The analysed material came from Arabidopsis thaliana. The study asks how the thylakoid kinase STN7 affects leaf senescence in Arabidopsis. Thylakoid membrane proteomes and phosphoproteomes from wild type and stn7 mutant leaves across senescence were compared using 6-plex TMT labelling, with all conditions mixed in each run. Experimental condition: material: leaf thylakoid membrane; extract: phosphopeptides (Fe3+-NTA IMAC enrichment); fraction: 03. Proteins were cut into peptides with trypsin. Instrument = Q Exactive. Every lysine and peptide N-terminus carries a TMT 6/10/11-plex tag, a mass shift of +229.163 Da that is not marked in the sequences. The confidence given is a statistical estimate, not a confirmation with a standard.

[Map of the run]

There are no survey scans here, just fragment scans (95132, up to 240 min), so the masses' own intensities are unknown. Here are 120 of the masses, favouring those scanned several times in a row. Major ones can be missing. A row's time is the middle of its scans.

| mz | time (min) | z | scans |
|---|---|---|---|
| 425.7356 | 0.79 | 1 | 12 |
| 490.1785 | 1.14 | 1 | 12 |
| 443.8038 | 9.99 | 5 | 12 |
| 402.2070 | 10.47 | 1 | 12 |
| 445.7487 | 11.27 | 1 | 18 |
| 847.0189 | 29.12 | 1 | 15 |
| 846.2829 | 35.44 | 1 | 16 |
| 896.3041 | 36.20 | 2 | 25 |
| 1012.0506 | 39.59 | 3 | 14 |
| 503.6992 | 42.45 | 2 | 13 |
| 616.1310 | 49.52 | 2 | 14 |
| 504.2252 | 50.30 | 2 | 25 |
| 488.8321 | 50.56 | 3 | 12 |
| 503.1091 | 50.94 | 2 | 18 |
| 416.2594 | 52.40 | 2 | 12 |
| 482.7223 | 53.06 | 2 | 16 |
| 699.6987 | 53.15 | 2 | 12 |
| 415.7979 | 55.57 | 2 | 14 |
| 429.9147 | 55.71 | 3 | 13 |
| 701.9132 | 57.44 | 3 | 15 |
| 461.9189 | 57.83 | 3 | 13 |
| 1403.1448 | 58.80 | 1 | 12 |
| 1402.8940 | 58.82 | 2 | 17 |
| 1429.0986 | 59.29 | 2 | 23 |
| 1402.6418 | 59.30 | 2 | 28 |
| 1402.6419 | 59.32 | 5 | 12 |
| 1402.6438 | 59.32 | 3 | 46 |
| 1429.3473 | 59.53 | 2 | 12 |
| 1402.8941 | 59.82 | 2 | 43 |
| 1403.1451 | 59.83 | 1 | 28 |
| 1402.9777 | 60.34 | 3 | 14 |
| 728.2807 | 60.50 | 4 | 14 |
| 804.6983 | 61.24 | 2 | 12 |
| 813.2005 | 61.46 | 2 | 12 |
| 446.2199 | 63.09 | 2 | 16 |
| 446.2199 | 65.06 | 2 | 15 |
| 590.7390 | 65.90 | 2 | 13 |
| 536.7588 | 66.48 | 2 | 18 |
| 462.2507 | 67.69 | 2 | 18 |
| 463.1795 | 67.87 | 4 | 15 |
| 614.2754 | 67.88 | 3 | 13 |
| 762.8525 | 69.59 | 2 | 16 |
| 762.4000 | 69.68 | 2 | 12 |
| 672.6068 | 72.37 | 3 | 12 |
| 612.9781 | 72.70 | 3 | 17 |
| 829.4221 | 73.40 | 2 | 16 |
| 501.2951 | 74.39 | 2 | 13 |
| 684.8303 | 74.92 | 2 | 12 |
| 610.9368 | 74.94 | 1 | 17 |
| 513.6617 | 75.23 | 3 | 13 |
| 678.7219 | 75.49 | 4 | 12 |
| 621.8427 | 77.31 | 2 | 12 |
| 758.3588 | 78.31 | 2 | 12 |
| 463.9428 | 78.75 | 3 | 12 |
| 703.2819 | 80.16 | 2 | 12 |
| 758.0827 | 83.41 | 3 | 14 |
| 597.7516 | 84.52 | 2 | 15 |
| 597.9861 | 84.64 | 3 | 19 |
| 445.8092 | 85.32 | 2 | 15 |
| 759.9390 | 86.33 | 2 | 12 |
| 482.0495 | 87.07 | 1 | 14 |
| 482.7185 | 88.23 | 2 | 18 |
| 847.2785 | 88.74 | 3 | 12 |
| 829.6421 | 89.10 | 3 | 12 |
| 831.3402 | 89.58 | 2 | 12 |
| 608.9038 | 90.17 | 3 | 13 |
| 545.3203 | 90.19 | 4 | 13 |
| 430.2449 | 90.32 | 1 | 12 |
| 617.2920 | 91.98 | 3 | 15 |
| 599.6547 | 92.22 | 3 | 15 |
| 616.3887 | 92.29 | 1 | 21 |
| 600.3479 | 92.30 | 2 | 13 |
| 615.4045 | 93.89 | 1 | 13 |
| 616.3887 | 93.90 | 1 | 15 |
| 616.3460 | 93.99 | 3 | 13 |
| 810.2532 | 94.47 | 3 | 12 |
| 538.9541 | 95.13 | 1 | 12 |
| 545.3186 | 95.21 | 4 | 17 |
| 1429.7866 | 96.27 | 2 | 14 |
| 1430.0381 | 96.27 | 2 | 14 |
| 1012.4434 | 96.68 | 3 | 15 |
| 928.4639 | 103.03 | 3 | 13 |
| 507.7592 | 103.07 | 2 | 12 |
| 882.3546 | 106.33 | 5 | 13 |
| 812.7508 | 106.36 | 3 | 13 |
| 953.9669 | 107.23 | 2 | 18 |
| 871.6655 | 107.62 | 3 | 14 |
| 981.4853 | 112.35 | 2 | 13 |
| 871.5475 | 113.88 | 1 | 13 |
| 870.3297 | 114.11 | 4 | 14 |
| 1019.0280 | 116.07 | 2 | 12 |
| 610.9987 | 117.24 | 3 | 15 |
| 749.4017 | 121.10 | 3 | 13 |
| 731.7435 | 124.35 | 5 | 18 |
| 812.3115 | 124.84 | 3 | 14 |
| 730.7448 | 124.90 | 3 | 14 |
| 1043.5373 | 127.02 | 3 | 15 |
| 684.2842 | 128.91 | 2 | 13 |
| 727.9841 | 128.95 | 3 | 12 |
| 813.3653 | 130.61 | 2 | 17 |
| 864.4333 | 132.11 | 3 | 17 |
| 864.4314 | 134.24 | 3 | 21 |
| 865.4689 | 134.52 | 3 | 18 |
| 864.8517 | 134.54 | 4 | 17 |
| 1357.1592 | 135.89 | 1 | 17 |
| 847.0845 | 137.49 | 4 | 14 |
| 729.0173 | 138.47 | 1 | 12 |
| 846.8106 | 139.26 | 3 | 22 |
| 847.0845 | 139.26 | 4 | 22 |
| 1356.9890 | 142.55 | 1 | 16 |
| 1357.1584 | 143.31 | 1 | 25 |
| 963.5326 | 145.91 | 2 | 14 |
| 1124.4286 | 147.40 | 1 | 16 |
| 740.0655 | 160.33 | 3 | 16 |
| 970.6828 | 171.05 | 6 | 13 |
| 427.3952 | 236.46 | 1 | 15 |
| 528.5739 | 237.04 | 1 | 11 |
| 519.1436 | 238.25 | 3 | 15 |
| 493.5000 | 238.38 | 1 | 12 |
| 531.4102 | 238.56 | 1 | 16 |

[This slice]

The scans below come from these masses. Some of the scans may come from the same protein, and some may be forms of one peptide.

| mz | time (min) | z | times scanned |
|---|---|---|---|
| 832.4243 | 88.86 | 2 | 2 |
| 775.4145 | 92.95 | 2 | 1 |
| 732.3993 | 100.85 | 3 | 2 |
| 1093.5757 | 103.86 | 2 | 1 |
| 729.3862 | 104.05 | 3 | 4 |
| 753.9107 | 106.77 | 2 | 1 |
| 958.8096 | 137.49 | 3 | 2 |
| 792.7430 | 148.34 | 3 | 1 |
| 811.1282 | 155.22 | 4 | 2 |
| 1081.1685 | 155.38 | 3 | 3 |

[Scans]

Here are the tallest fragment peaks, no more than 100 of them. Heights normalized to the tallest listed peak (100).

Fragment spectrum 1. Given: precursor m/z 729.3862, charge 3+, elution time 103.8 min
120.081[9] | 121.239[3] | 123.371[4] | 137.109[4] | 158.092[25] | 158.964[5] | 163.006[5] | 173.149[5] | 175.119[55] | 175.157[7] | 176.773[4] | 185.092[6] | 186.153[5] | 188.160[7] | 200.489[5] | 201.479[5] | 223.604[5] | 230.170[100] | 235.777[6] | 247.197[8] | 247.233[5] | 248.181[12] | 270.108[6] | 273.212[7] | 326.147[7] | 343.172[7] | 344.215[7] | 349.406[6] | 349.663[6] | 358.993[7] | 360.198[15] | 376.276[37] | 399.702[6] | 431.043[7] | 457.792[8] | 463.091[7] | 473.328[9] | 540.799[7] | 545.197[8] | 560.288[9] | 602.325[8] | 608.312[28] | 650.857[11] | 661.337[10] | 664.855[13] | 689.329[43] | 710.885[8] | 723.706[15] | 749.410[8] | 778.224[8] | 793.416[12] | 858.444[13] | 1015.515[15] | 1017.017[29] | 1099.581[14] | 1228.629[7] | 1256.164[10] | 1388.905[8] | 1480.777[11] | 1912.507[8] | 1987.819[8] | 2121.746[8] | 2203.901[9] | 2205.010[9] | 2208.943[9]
Suggested sequence: NSEELREGAIQQLENAR
Match confidence: 0.99
Other possibilities: none close
Protein: ATP synthase subunit b, chloroplastic (atpF, P56759)
What each peak is: y1-NH3 at 158.092; y1 at 175.119; cleaved tag at 230.170; y3-NH3 at 343.172; b1 at 344.215; y3 at 360.198; b3 at 560.288; y5 at 602.325; b9++ at 608.312; a4 at 661.337; b10++ at 664.855; b4 at 689.329; prec-NH3+++ at 723.706; y13++ at 749.410; y7 at 858.444; y10 at 1099.581; y11 at 1228.629; y13-NH3 at 1480.777

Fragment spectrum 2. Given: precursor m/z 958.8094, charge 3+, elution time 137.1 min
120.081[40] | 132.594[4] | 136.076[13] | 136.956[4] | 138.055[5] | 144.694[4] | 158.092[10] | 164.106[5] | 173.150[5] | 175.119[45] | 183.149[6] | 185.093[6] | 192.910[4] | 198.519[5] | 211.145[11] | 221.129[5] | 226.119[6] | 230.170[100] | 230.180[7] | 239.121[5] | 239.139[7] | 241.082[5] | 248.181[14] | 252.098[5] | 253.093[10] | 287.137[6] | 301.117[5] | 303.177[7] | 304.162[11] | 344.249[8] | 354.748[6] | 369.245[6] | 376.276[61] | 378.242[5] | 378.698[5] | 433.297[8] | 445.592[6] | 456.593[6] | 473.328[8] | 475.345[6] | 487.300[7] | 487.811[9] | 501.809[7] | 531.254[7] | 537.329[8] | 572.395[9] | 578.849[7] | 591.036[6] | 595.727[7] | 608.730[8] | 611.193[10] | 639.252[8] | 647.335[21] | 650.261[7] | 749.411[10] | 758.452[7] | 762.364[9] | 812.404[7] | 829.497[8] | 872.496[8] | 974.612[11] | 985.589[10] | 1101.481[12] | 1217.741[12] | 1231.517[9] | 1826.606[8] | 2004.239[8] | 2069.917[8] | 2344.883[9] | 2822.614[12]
Suggested sequence: RIWFGIATAHDFESHDDITEER
Match confidence: 0.90
Other possibilities: none close
Protein: Photosystem I P700 chlorophyll a apoprotein A2 (psaB, P56767)
What each peak is: Imm-F at 120.081; y1-NH3 at 158.092; y1 at 175.119; cleaved tag at 230.170; y2-NH3 at 287.137; y2 at 304.162; b6++ at 501.809; b7++ at 537.329; b8-H2O++ at 578.849; y5 at 647.335; b11++ at 749.411; y6 at 762.364; b5-NH3 at 872.496; b6-NH3 at 985.589; y9 at 1101.481

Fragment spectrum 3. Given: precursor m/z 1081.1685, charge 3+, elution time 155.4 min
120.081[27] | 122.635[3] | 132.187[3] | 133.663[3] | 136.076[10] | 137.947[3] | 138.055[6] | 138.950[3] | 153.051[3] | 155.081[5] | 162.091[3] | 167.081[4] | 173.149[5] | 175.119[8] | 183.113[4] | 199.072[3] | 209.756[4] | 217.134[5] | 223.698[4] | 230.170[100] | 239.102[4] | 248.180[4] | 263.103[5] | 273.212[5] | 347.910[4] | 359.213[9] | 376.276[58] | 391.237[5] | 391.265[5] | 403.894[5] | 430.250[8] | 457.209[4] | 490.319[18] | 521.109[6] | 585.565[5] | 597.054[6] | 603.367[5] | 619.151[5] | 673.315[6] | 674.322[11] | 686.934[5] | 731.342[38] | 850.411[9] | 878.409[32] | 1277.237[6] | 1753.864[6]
Suggested sequence: EAEDGFLSNVSEDTDEM(ox)FDDLFNK
Match confidence: 0.90
Other possibilities: none close
Protein: Protein Iojap, chloroplastic (IJ, Q9LDY9)
What each peak is: Imm-F at 120.081; cleaved tag at 230.170; internal FD at 263.103; b1 at 359.213; y1 at 376.276; b2 at 430.250; y2 at 490.319; b4 at 674.322; b5 at 731.342; a6 at 850.411; b6 at 878.409

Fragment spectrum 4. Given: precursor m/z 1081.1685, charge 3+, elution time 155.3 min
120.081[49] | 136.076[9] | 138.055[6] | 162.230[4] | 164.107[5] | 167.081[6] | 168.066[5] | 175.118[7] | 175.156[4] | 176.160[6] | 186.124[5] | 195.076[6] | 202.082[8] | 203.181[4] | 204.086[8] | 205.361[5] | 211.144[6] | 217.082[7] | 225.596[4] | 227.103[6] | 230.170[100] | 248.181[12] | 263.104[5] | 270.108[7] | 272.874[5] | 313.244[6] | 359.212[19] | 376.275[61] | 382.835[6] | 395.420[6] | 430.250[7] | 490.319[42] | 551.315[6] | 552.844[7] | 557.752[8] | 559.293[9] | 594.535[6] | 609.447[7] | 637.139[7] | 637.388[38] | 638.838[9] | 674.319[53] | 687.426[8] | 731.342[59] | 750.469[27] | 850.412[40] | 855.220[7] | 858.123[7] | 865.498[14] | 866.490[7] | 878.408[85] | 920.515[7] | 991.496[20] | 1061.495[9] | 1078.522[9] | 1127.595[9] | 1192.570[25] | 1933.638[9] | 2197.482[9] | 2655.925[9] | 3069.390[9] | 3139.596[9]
The same precursor as scan 3 and at about the same time. Shared peaks include scan 3's b1, b2, b4, b5, b6, y1 and y2.
Suggested sequence: EAEDGFLSNVSEDTDEM(ox)FDDLFNK
Match confidence: 0.99
Other possibilities: none close
Protein: Protein Iojap, chloroplastic (IJ, Q9LDY9)
What each peak is: Imm-F at 120.081; internal SN at 202.082; internal SE at 217.082; cleaved tag at 230.170; internal FD at 263.104; b1 at 359.212; y1 at 376.275; b2 at 430.250; y2 at 490.319; b3 at 559.293; y3 at 637.388; b4 at 674.319; b5 at 731.342; y4 at 750.469; a6 at 850.412; y5 at 865.498; b6 at 878.408; b7 at 991.496; b8 at 1078.522; y7 at 1127.595; b9 at 1192.570

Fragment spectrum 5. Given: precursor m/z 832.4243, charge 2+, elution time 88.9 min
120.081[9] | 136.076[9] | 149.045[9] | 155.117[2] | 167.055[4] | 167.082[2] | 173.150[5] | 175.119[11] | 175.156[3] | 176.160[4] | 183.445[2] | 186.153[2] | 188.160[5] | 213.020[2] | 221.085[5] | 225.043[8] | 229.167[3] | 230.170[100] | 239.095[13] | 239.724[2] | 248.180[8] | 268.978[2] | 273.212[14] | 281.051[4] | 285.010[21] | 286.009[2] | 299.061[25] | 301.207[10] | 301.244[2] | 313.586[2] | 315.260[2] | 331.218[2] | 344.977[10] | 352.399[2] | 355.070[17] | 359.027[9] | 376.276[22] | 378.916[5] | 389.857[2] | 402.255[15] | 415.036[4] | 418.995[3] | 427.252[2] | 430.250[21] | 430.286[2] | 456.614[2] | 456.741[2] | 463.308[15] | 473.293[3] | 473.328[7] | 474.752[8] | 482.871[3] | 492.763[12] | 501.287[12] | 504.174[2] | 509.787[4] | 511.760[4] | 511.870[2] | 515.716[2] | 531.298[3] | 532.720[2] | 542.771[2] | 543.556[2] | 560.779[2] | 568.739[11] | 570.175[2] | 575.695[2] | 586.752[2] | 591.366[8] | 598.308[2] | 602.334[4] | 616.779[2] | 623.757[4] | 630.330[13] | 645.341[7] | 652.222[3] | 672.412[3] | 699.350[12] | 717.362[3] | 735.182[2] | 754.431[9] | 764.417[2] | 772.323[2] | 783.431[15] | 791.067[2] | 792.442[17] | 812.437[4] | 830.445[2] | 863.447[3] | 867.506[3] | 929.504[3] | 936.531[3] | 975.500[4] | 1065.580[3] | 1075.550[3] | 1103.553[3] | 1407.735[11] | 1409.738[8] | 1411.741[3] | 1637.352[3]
Suggested sequence: AEAES(ph)LYQSK
Match confidence: 0.99
Other possibilities: none close
Protein: Keratin, type II cytoskeletal 1 (KRT1, P04264, Homo sapiens) (or a close relative), a common contaminant
What each peak is: Imm-Y at 136.076; cleaved tag at 230.170; a1 at 273.212; b1 at 301.207; y1 at 376.276; a2 at 402.255; b2 at 430.250; y2 at 463.308; a3 at 473.293; b3 at 501.287; y3 at 591.366; a4 at 602.334; b4 at 630.330; b5-H3PO4 at 699.350; y4 at 754.431; prec-H3PO4++ at 783.431; b6-H3PO4 at 812.437; y5 at 867.506; y6-H3PO4 at 936.531; b7-H3PO4 at 975.500; y7-H3PO4 at 1065.580; b8-H3PO4 at 1103.553

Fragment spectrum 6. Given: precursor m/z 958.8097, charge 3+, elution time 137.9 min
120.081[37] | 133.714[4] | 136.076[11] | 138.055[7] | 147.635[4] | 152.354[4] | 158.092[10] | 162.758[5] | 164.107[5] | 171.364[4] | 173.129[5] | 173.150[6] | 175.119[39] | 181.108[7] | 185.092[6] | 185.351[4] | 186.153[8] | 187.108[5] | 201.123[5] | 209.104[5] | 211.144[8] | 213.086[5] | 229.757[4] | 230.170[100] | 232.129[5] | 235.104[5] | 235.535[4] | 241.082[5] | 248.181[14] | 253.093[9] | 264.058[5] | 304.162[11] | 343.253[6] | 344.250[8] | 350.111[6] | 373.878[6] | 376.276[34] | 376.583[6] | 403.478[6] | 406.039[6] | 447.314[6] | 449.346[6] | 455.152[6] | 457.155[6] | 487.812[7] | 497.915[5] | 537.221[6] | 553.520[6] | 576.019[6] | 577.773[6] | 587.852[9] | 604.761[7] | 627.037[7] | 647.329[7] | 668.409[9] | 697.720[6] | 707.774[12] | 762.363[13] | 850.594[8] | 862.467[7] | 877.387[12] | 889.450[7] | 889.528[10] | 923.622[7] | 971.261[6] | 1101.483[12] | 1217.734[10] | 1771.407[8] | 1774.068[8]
The same precursor as scan 2. The peaks in common include scan 2's y1, y2, y5, y6 and y9.
Suggested sequence: RIWFGIATAHDFESHDDITEER
Match confidence: 0.90
Other possibilities: none close
Protein: Photosystem I P700 chlorophyll a apoprotein A2 (psaB, P56767)
What each peak is: Imm-F at 120.081; y1-NH3 at 158.092; y1 at 175.119; cleaved tag at 230.170; y2 at 304.162; internal SHDD at 455.152; b8++ at 587.852; y5 at 647.329; b3-NH3 at 668.409; y6 at 762.363; y7 at 877.387; b5 at 889.528; y9 at 1101.483

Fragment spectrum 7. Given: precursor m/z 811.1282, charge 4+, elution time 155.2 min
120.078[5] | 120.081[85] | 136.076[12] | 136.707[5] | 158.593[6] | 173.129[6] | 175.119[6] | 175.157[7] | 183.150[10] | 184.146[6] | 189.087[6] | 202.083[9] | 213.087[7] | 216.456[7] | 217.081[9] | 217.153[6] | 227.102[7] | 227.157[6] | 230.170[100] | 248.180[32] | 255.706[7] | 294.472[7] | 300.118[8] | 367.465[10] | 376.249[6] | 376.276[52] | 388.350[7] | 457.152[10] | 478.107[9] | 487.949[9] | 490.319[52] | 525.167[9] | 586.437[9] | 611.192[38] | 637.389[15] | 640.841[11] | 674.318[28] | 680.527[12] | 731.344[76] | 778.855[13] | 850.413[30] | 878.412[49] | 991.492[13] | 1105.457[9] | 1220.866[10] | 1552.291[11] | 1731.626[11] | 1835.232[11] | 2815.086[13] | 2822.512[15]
Same neutral mass as scan 3, at another charge and at about the same time. Recurring here: scan 3's b4, b5, b6, y1 and y2.
Suggested sequence: EAEDGFLSNVSEDTDEM(ox)FDDLFNK
Match confidence: 0.90
Other possibilities: none close
Protein: Protein Iojap, chloroplastic (IJ, Q9LDY9)
What each peak is: Imm-F at 120.081; internal SE-CO at 189.087; internal SN at 202.083; internal SE at 217.081; cleaved tag at 230.170; y1 at 376.276; y2 at 490.319; internal M(ox)FDD at 525.167; y3 at 637.389; b4 at 674.318; b5 at 731.344; a6 at 850.413; b6 at 878.412; b7 at 991.492

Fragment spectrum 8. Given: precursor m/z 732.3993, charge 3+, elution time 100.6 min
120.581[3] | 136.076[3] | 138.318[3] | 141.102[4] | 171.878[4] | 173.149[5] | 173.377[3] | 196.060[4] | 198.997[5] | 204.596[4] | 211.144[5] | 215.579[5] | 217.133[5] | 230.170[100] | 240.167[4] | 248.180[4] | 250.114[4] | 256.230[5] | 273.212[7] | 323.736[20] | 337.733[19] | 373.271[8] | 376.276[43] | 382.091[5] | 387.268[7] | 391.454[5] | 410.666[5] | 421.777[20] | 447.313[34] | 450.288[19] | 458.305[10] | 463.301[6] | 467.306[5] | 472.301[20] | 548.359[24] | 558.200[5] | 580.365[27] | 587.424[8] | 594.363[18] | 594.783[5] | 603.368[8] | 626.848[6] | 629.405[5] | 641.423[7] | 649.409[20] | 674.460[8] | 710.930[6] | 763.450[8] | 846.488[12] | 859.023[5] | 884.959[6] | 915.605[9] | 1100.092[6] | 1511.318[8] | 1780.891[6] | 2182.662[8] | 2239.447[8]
Suggested sequence: KSVS(ph)TPFM(ox)NTTAK
Match confidence: 0.85
Other possibilities: KSVST(ph)PFM(ox)NTTAK (0.10)
These differ only in where the modification sits.
Protein: Nitrate reductase [NADH] 2 (NIA2, P11035)
What each peak is (best match): cleaved tag at 230.170; b2++ at 337.733; y1 at 376.276; b3++ at 387.268; b4-H3PO4++ at 421.777; y2 at 447.313; b5-H3PO4++ at 472.301; y3 at 548.359; b1 at 587.424; b7-H3PO4++ at 594.363; y4 at 649.409; b2 at 674.460; y5 at 763.450; y6-CH4SO at 846.488

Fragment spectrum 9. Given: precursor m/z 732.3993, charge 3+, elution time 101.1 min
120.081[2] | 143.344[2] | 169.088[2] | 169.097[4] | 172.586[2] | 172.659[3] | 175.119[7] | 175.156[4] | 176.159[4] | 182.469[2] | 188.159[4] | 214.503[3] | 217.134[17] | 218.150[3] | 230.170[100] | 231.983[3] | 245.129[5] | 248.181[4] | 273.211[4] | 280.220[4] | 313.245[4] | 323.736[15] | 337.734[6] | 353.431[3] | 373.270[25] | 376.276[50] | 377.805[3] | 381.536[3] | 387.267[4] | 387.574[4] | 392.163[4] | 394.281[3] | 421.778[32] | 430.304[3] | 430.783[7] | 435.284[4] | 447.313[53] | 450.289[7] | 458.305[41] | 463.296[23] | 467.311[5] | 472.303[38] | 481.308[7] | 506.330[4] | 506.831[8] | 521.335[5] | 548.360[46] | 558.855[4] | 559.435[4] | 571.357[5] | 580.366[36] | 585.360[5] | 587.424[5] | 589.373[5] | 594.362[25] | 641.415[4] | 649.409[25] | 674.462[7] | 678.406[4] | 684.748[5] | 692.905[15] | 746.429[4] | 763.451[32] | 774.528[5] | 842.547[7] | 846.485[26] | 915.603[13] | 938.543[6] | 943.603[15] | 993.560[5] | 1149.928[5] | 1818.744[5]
The same precursor as scan 8. A modification may sit on another residue here, which would move the fragments between the two sites. Recurring here: that scan's b2, b2++, b3++, y1, y2, y3, y4 and y5.
Suggested sequence: KSVST(ph)PFM(ox)NTTAK
Match confidence: 0.50
Other possibilities: KSVS(ph)TPFM(ox)NTTAK (0.45)
These differ only in where the modification sits.
Protein: Nitrate reductase [NADH] 2 (NIA2, P11035)
What each peak is (best match): Imm-F at 120.081; internal PF-CO at 217.134; cleaved tag at 230.170; internal PF at 245.129; b2++ at 337.734; y1 at 376.276; b3++ at 387.267; internal PFM(ox) at 392.163; b4-H2O++ at 421.778; b4++ at 430.783; y2 at 447.313; b5-H3PO4++ at 472.303; y3 at 548.360; a1 at 559.435; b1 at 587.424; b7-H3PO4++ at 594.362; y4 at 649.409; b2 at 674.462; y5-NH3 at 746.429; y5 at 763.451; b4-H2O at 842.547; y6-CH4SO at 846.485; b5-H3PO4 at 943.603; y7-CH4SO at 993.560

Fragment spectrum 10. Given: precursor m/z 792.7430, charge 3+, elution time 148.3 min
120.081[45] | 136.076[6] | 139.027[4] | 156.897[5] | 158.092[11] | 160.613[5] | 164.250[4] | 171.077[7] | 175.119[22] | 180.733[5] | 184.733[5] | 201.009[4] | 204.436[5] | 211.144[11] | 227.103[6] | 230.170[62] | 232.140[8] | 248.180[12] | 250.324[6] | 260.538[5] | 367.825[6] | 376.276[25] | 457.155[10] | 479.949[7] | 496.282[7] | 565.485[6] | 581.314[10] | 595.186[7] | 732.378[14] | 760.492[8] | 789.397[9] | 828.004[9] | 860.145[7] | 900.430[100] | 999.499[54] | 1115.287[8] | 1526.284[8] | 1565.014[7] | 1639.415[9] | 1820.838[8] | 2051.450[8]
Suggested sequence: TSYGFDVLLSSTSGPAFNAGR
Match confidence: 0.90
Other possibilities: none close
Protein: Photosystem I P700 chlorophyll a apoprotein A2 (psaB, P56767)
What each peak is: Imm-F at 120.081; Imm-Y at 136.076; y1-NH3 at 158.092; y1 at 175.119; cleaved tag at 230.170; y2 at 232.140; b3 at 581.314; y7 at 732.378; y8 at 789.397; b6 at 900.430; b7 at 999.499

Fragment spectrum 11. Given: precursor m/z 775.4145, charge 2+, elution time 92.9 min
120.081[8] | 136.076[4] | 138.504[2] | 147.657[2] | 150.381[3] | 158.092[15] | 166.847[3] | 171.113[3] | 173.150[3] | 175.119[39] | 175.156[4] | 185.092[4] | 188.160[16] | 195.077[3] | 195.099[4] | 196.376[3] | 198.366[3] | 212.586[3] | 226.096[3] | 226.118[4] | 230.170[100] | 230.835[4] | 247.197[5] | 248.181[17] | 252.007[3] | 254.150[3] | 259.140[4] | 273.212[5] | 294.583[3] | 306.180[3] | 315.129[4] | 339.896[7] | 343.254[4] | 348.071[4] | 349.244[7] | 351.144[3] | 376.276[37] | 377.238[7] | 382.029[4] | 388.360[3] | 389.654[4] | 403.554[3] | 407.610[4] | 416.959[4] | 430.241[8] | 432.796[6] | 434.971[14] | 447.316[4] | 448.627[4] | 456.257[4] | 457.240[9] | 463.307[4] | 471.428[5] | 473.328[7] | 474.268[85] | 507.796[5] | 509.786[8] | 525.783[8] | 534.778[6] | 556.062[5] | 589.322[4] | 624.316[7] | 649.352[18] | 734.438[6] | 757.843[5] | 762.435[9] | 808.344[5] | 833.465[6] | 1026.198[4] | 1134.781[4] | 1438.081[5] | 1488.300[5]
Suggested sequence: FSQGLAQDPTTR
Match confidence: 0.99
Other possibilities: none close
Protein: Photosystem I P700 chlorophyll a apoprotein A2 (psaB, P56767)
What each peak is: Imm-F at 120.081; y1-NH3 at 158.092; y1 at 175.119; cleaved tag at 230.170; y2-NH3 at 259.140; internal AQD at 315.129; a1 at 349.244; b1 at 377.238; y4-H2O at 456.257; y4-NH3 at 457.240; y4 at 474.268; y10-H2O++ at 534.778; b4 at 649.352; a5 at 734.438; b5 at 762.435; b6 at 833.465

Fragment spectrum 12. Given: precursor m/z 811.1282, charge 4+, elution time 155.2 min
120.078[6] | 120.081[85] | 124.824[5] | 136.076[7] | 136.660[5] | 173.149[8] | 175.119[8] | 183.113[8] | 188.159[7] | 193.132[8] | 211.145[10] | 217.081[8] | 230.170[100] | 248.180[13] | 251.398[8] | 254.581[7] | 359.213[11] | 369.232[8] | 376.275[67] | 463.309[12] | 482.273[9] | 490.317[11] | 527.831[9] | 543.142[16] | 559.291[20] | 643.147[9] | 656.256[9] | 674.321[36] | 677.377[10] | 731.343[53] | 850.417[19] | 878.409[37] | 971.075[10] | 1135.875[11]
The same precursor as scan 7 and at about the same time. The peaks in common include that scan's b4, b5, b6, y1 and y2.
Suggested sequence: EAEDGFLSNVSEDTDEM(ox)FDDLFNK
Match confidence: 0.90
Other possibilities: none close
Protein: Protein Iojap, chloroplastic (IJ, Q9LDY9)
What each peak is: Imm-F at 120.081; internal SE at 217.081; cleaved tag at 230.170; b1 at 359.213; y1 at 376.275; y2 at 490.317; b3 at 559.291; b4 at 674.321; b5 at 731.343; a6 at 850.417; b6 at 878.409

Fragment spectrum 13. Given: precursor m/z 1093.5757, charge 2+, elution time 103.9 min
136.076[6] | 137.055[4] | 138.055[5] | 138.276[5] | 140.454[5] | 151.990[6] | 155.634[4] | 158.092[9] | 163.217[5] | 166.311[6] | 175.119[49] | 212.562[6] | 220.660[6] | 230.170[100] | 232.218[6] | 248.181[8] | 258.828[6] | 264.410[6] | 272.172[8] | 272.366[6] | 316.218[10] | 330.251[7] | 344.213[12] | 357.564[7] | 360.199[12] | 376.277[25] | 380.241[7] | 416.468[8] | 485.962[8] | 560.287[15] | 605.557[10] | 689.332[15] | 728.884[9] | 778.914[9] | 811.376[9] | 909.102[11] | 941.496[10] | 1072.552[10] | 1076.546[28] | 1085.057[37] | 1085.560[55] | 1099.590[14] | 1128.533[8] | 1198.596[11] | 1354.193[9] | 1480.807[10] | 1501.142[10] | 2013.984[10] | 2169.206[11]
The same neutral mass as scan 1, at another charge and at about the same time. Recurring here: scan 1's b1, b3, b4, y1, y3 and y10.
Suggested sequence: NSEELREGAIQQLENAR
Match confidence: 0.90
Other possibilities: none close
Protein: ATP synthase subunit b, chloroplastic (atpF, P56759)
What each peak is: y1-NH3 at 158.092; y1 at 175.119; cleaved tag at 230.170; a1 at 316.218; b1 at 344.213; y3 at 360.199; b3 at 560.287; b4 at 689.332; b11++ at 728.884; b6-NH3 at 941.496; prec-NH3++ at 1085.057; prec-NH3++ isotope at 1085.560; y10 at 1099.590; b9-NH3 at 1198.596

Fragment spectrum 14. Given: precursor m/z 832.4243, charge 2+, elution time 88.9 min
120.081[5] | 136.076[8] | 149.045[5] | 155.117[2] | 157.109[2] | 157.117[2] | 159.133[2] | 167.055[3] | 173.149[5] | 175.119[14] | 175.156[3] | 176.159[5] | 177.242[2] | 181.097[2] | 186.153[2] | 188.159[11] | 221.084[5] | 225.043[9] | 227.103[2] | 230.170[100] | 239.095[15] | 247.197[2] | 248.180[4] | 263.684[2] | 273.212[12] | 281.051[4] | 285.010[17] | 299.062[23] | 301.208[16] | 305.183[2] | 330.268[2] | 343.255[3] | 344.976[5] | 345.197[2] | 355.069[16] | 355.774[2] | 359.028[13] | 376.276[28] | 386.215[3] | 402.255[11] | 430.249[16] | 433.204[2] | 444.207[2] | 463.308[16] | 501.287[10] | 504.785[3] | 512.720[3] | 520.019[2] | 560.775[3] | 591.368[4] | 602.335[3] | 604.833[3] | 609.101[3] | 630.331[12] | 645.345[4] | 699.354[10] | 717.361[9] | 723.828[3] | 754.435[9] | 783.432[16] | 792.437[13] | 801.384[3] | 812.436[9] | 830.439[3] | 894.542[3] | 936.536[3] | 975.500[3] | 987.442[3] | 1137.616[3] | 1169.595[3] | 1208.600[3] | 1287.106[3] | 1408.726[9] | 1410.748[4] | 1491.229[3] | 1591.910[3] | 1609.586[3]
The same precursor as scan 5 and at about the same time. Shared peaks include scan 5's b1, b2, b3, b4, y1, y2, y3 and y4.
Suggested sequence: AEAES(ph)LYQSK
Match confidence: 0.99
Other possibilities: none close
Protein: Keratin, type II cytoskeletal 1 (KRT1, P04264, Homo sapiens) (or a close relative), a common contaminant
What each peak is: Imm-Y at 136.076; cleaved tag at 230.170; a1 at 273.212; b1 at 301.208; y1 at 376.276; a2 at 402.255; b2 at 430.249; y2 at 463.308; b3 at 501.287; y3 at 591.368; a4 at 602.335; b4 at 630.331; b5-H3PO4 at 699.354; y4 at 754.435; prec-H3PO4++ at 783.432; b6-H3PO4 at 812.436; y6-H3PO4 at 936.536; b7-H3PO4 at 975.500

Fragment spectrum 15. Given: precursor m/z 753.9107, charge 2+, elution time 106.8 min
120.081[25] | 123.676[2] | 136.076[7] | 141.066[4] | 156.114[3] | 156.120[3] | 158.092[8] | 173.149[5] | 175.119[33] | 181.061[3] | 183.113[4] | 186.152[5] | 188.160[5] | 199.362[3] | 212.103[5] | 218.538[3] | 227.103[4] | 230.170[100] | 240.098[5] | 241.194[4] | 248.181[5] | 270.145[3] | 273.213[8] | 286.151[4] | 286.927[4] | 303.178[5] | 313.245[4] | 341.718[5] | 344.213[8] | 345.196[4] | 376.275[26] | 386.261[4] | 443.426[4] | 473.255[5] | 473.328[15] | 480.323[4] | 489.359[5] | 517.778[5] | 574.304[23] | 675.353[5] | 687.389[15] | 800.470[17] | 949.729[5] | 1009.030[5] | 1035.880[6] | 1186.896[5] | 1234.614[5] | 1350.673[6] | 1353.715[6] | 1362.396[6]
Suggested sequence: NETILFEQQR
Match confidence: 0.99
Other possibilities: none close
Protein: ATP synthase subunit b, chloroplastic (atpF, P56759)
What each peak is: Imm-F at 120.081; y1-NH3 at 158.092; y1 at 175.119; cleaved tag at 230.170; y2-NH3 at 286.151; y2 at 303.178; b1 at 344.213; b2 at 473.255; b3 at 574.304; b4 at 687.389; b5 at 800.470

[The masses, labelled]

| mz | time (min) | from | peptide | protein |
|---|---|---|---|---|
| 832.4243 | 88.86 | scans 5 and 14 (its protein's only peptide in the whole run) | AEAES(ph)LYQSK | KRT1 of Homo sapiens (or a close relative), a contaminant (rests on one peptide) |
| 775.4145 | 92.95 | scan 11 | FSQGLAQDPTTR | psaB |
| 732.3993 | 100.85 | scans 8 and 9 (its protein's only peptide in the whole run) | KSVS(ph)TPFM(ox)NTTAK (site uncertain) | NIA2 (rests on one peptide) |
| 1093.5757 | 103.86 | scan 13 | NSEELREGAIQQLENAR | atpF |
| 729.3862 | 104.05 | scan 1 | NSEELREGAIQQLENAR | atpF |
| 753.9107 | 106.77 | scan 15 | NETILFEQQR | atpF |
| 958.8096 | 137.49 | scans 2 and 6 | RIWFGIATAHDFESHDDITEER | psaB |
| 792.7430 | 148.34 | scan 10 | TSYGFDVLLSSTSGPAFNAGR | psaB |
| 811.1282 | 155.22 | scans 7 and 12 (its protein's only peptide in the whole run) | EAEDGFLSNVSEDTDEM(ox)FDDLFNK | IJ (rests on one peptide) |
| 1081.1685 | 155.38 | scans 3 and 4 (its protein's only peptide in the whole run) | EAEDGFLSNVSEDTDEM(ox)FDDLFNK | IJ (rests on one peptide) |

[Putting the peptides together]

- Scans 1, 13 and 15: 2 peptides of ATP synthase subunit b, chloroplastic (atpF, P56759). These scans cover residues 66-82 and 126-135 of its 184 residues.
- Scans 2, 6, 10 and 11: 3 peptides of Photosystem I P700 chlorophyll a apoprotein A2 (psaB, P56767). These scans cover residues 8-41 and 470-490 of its 734 residues.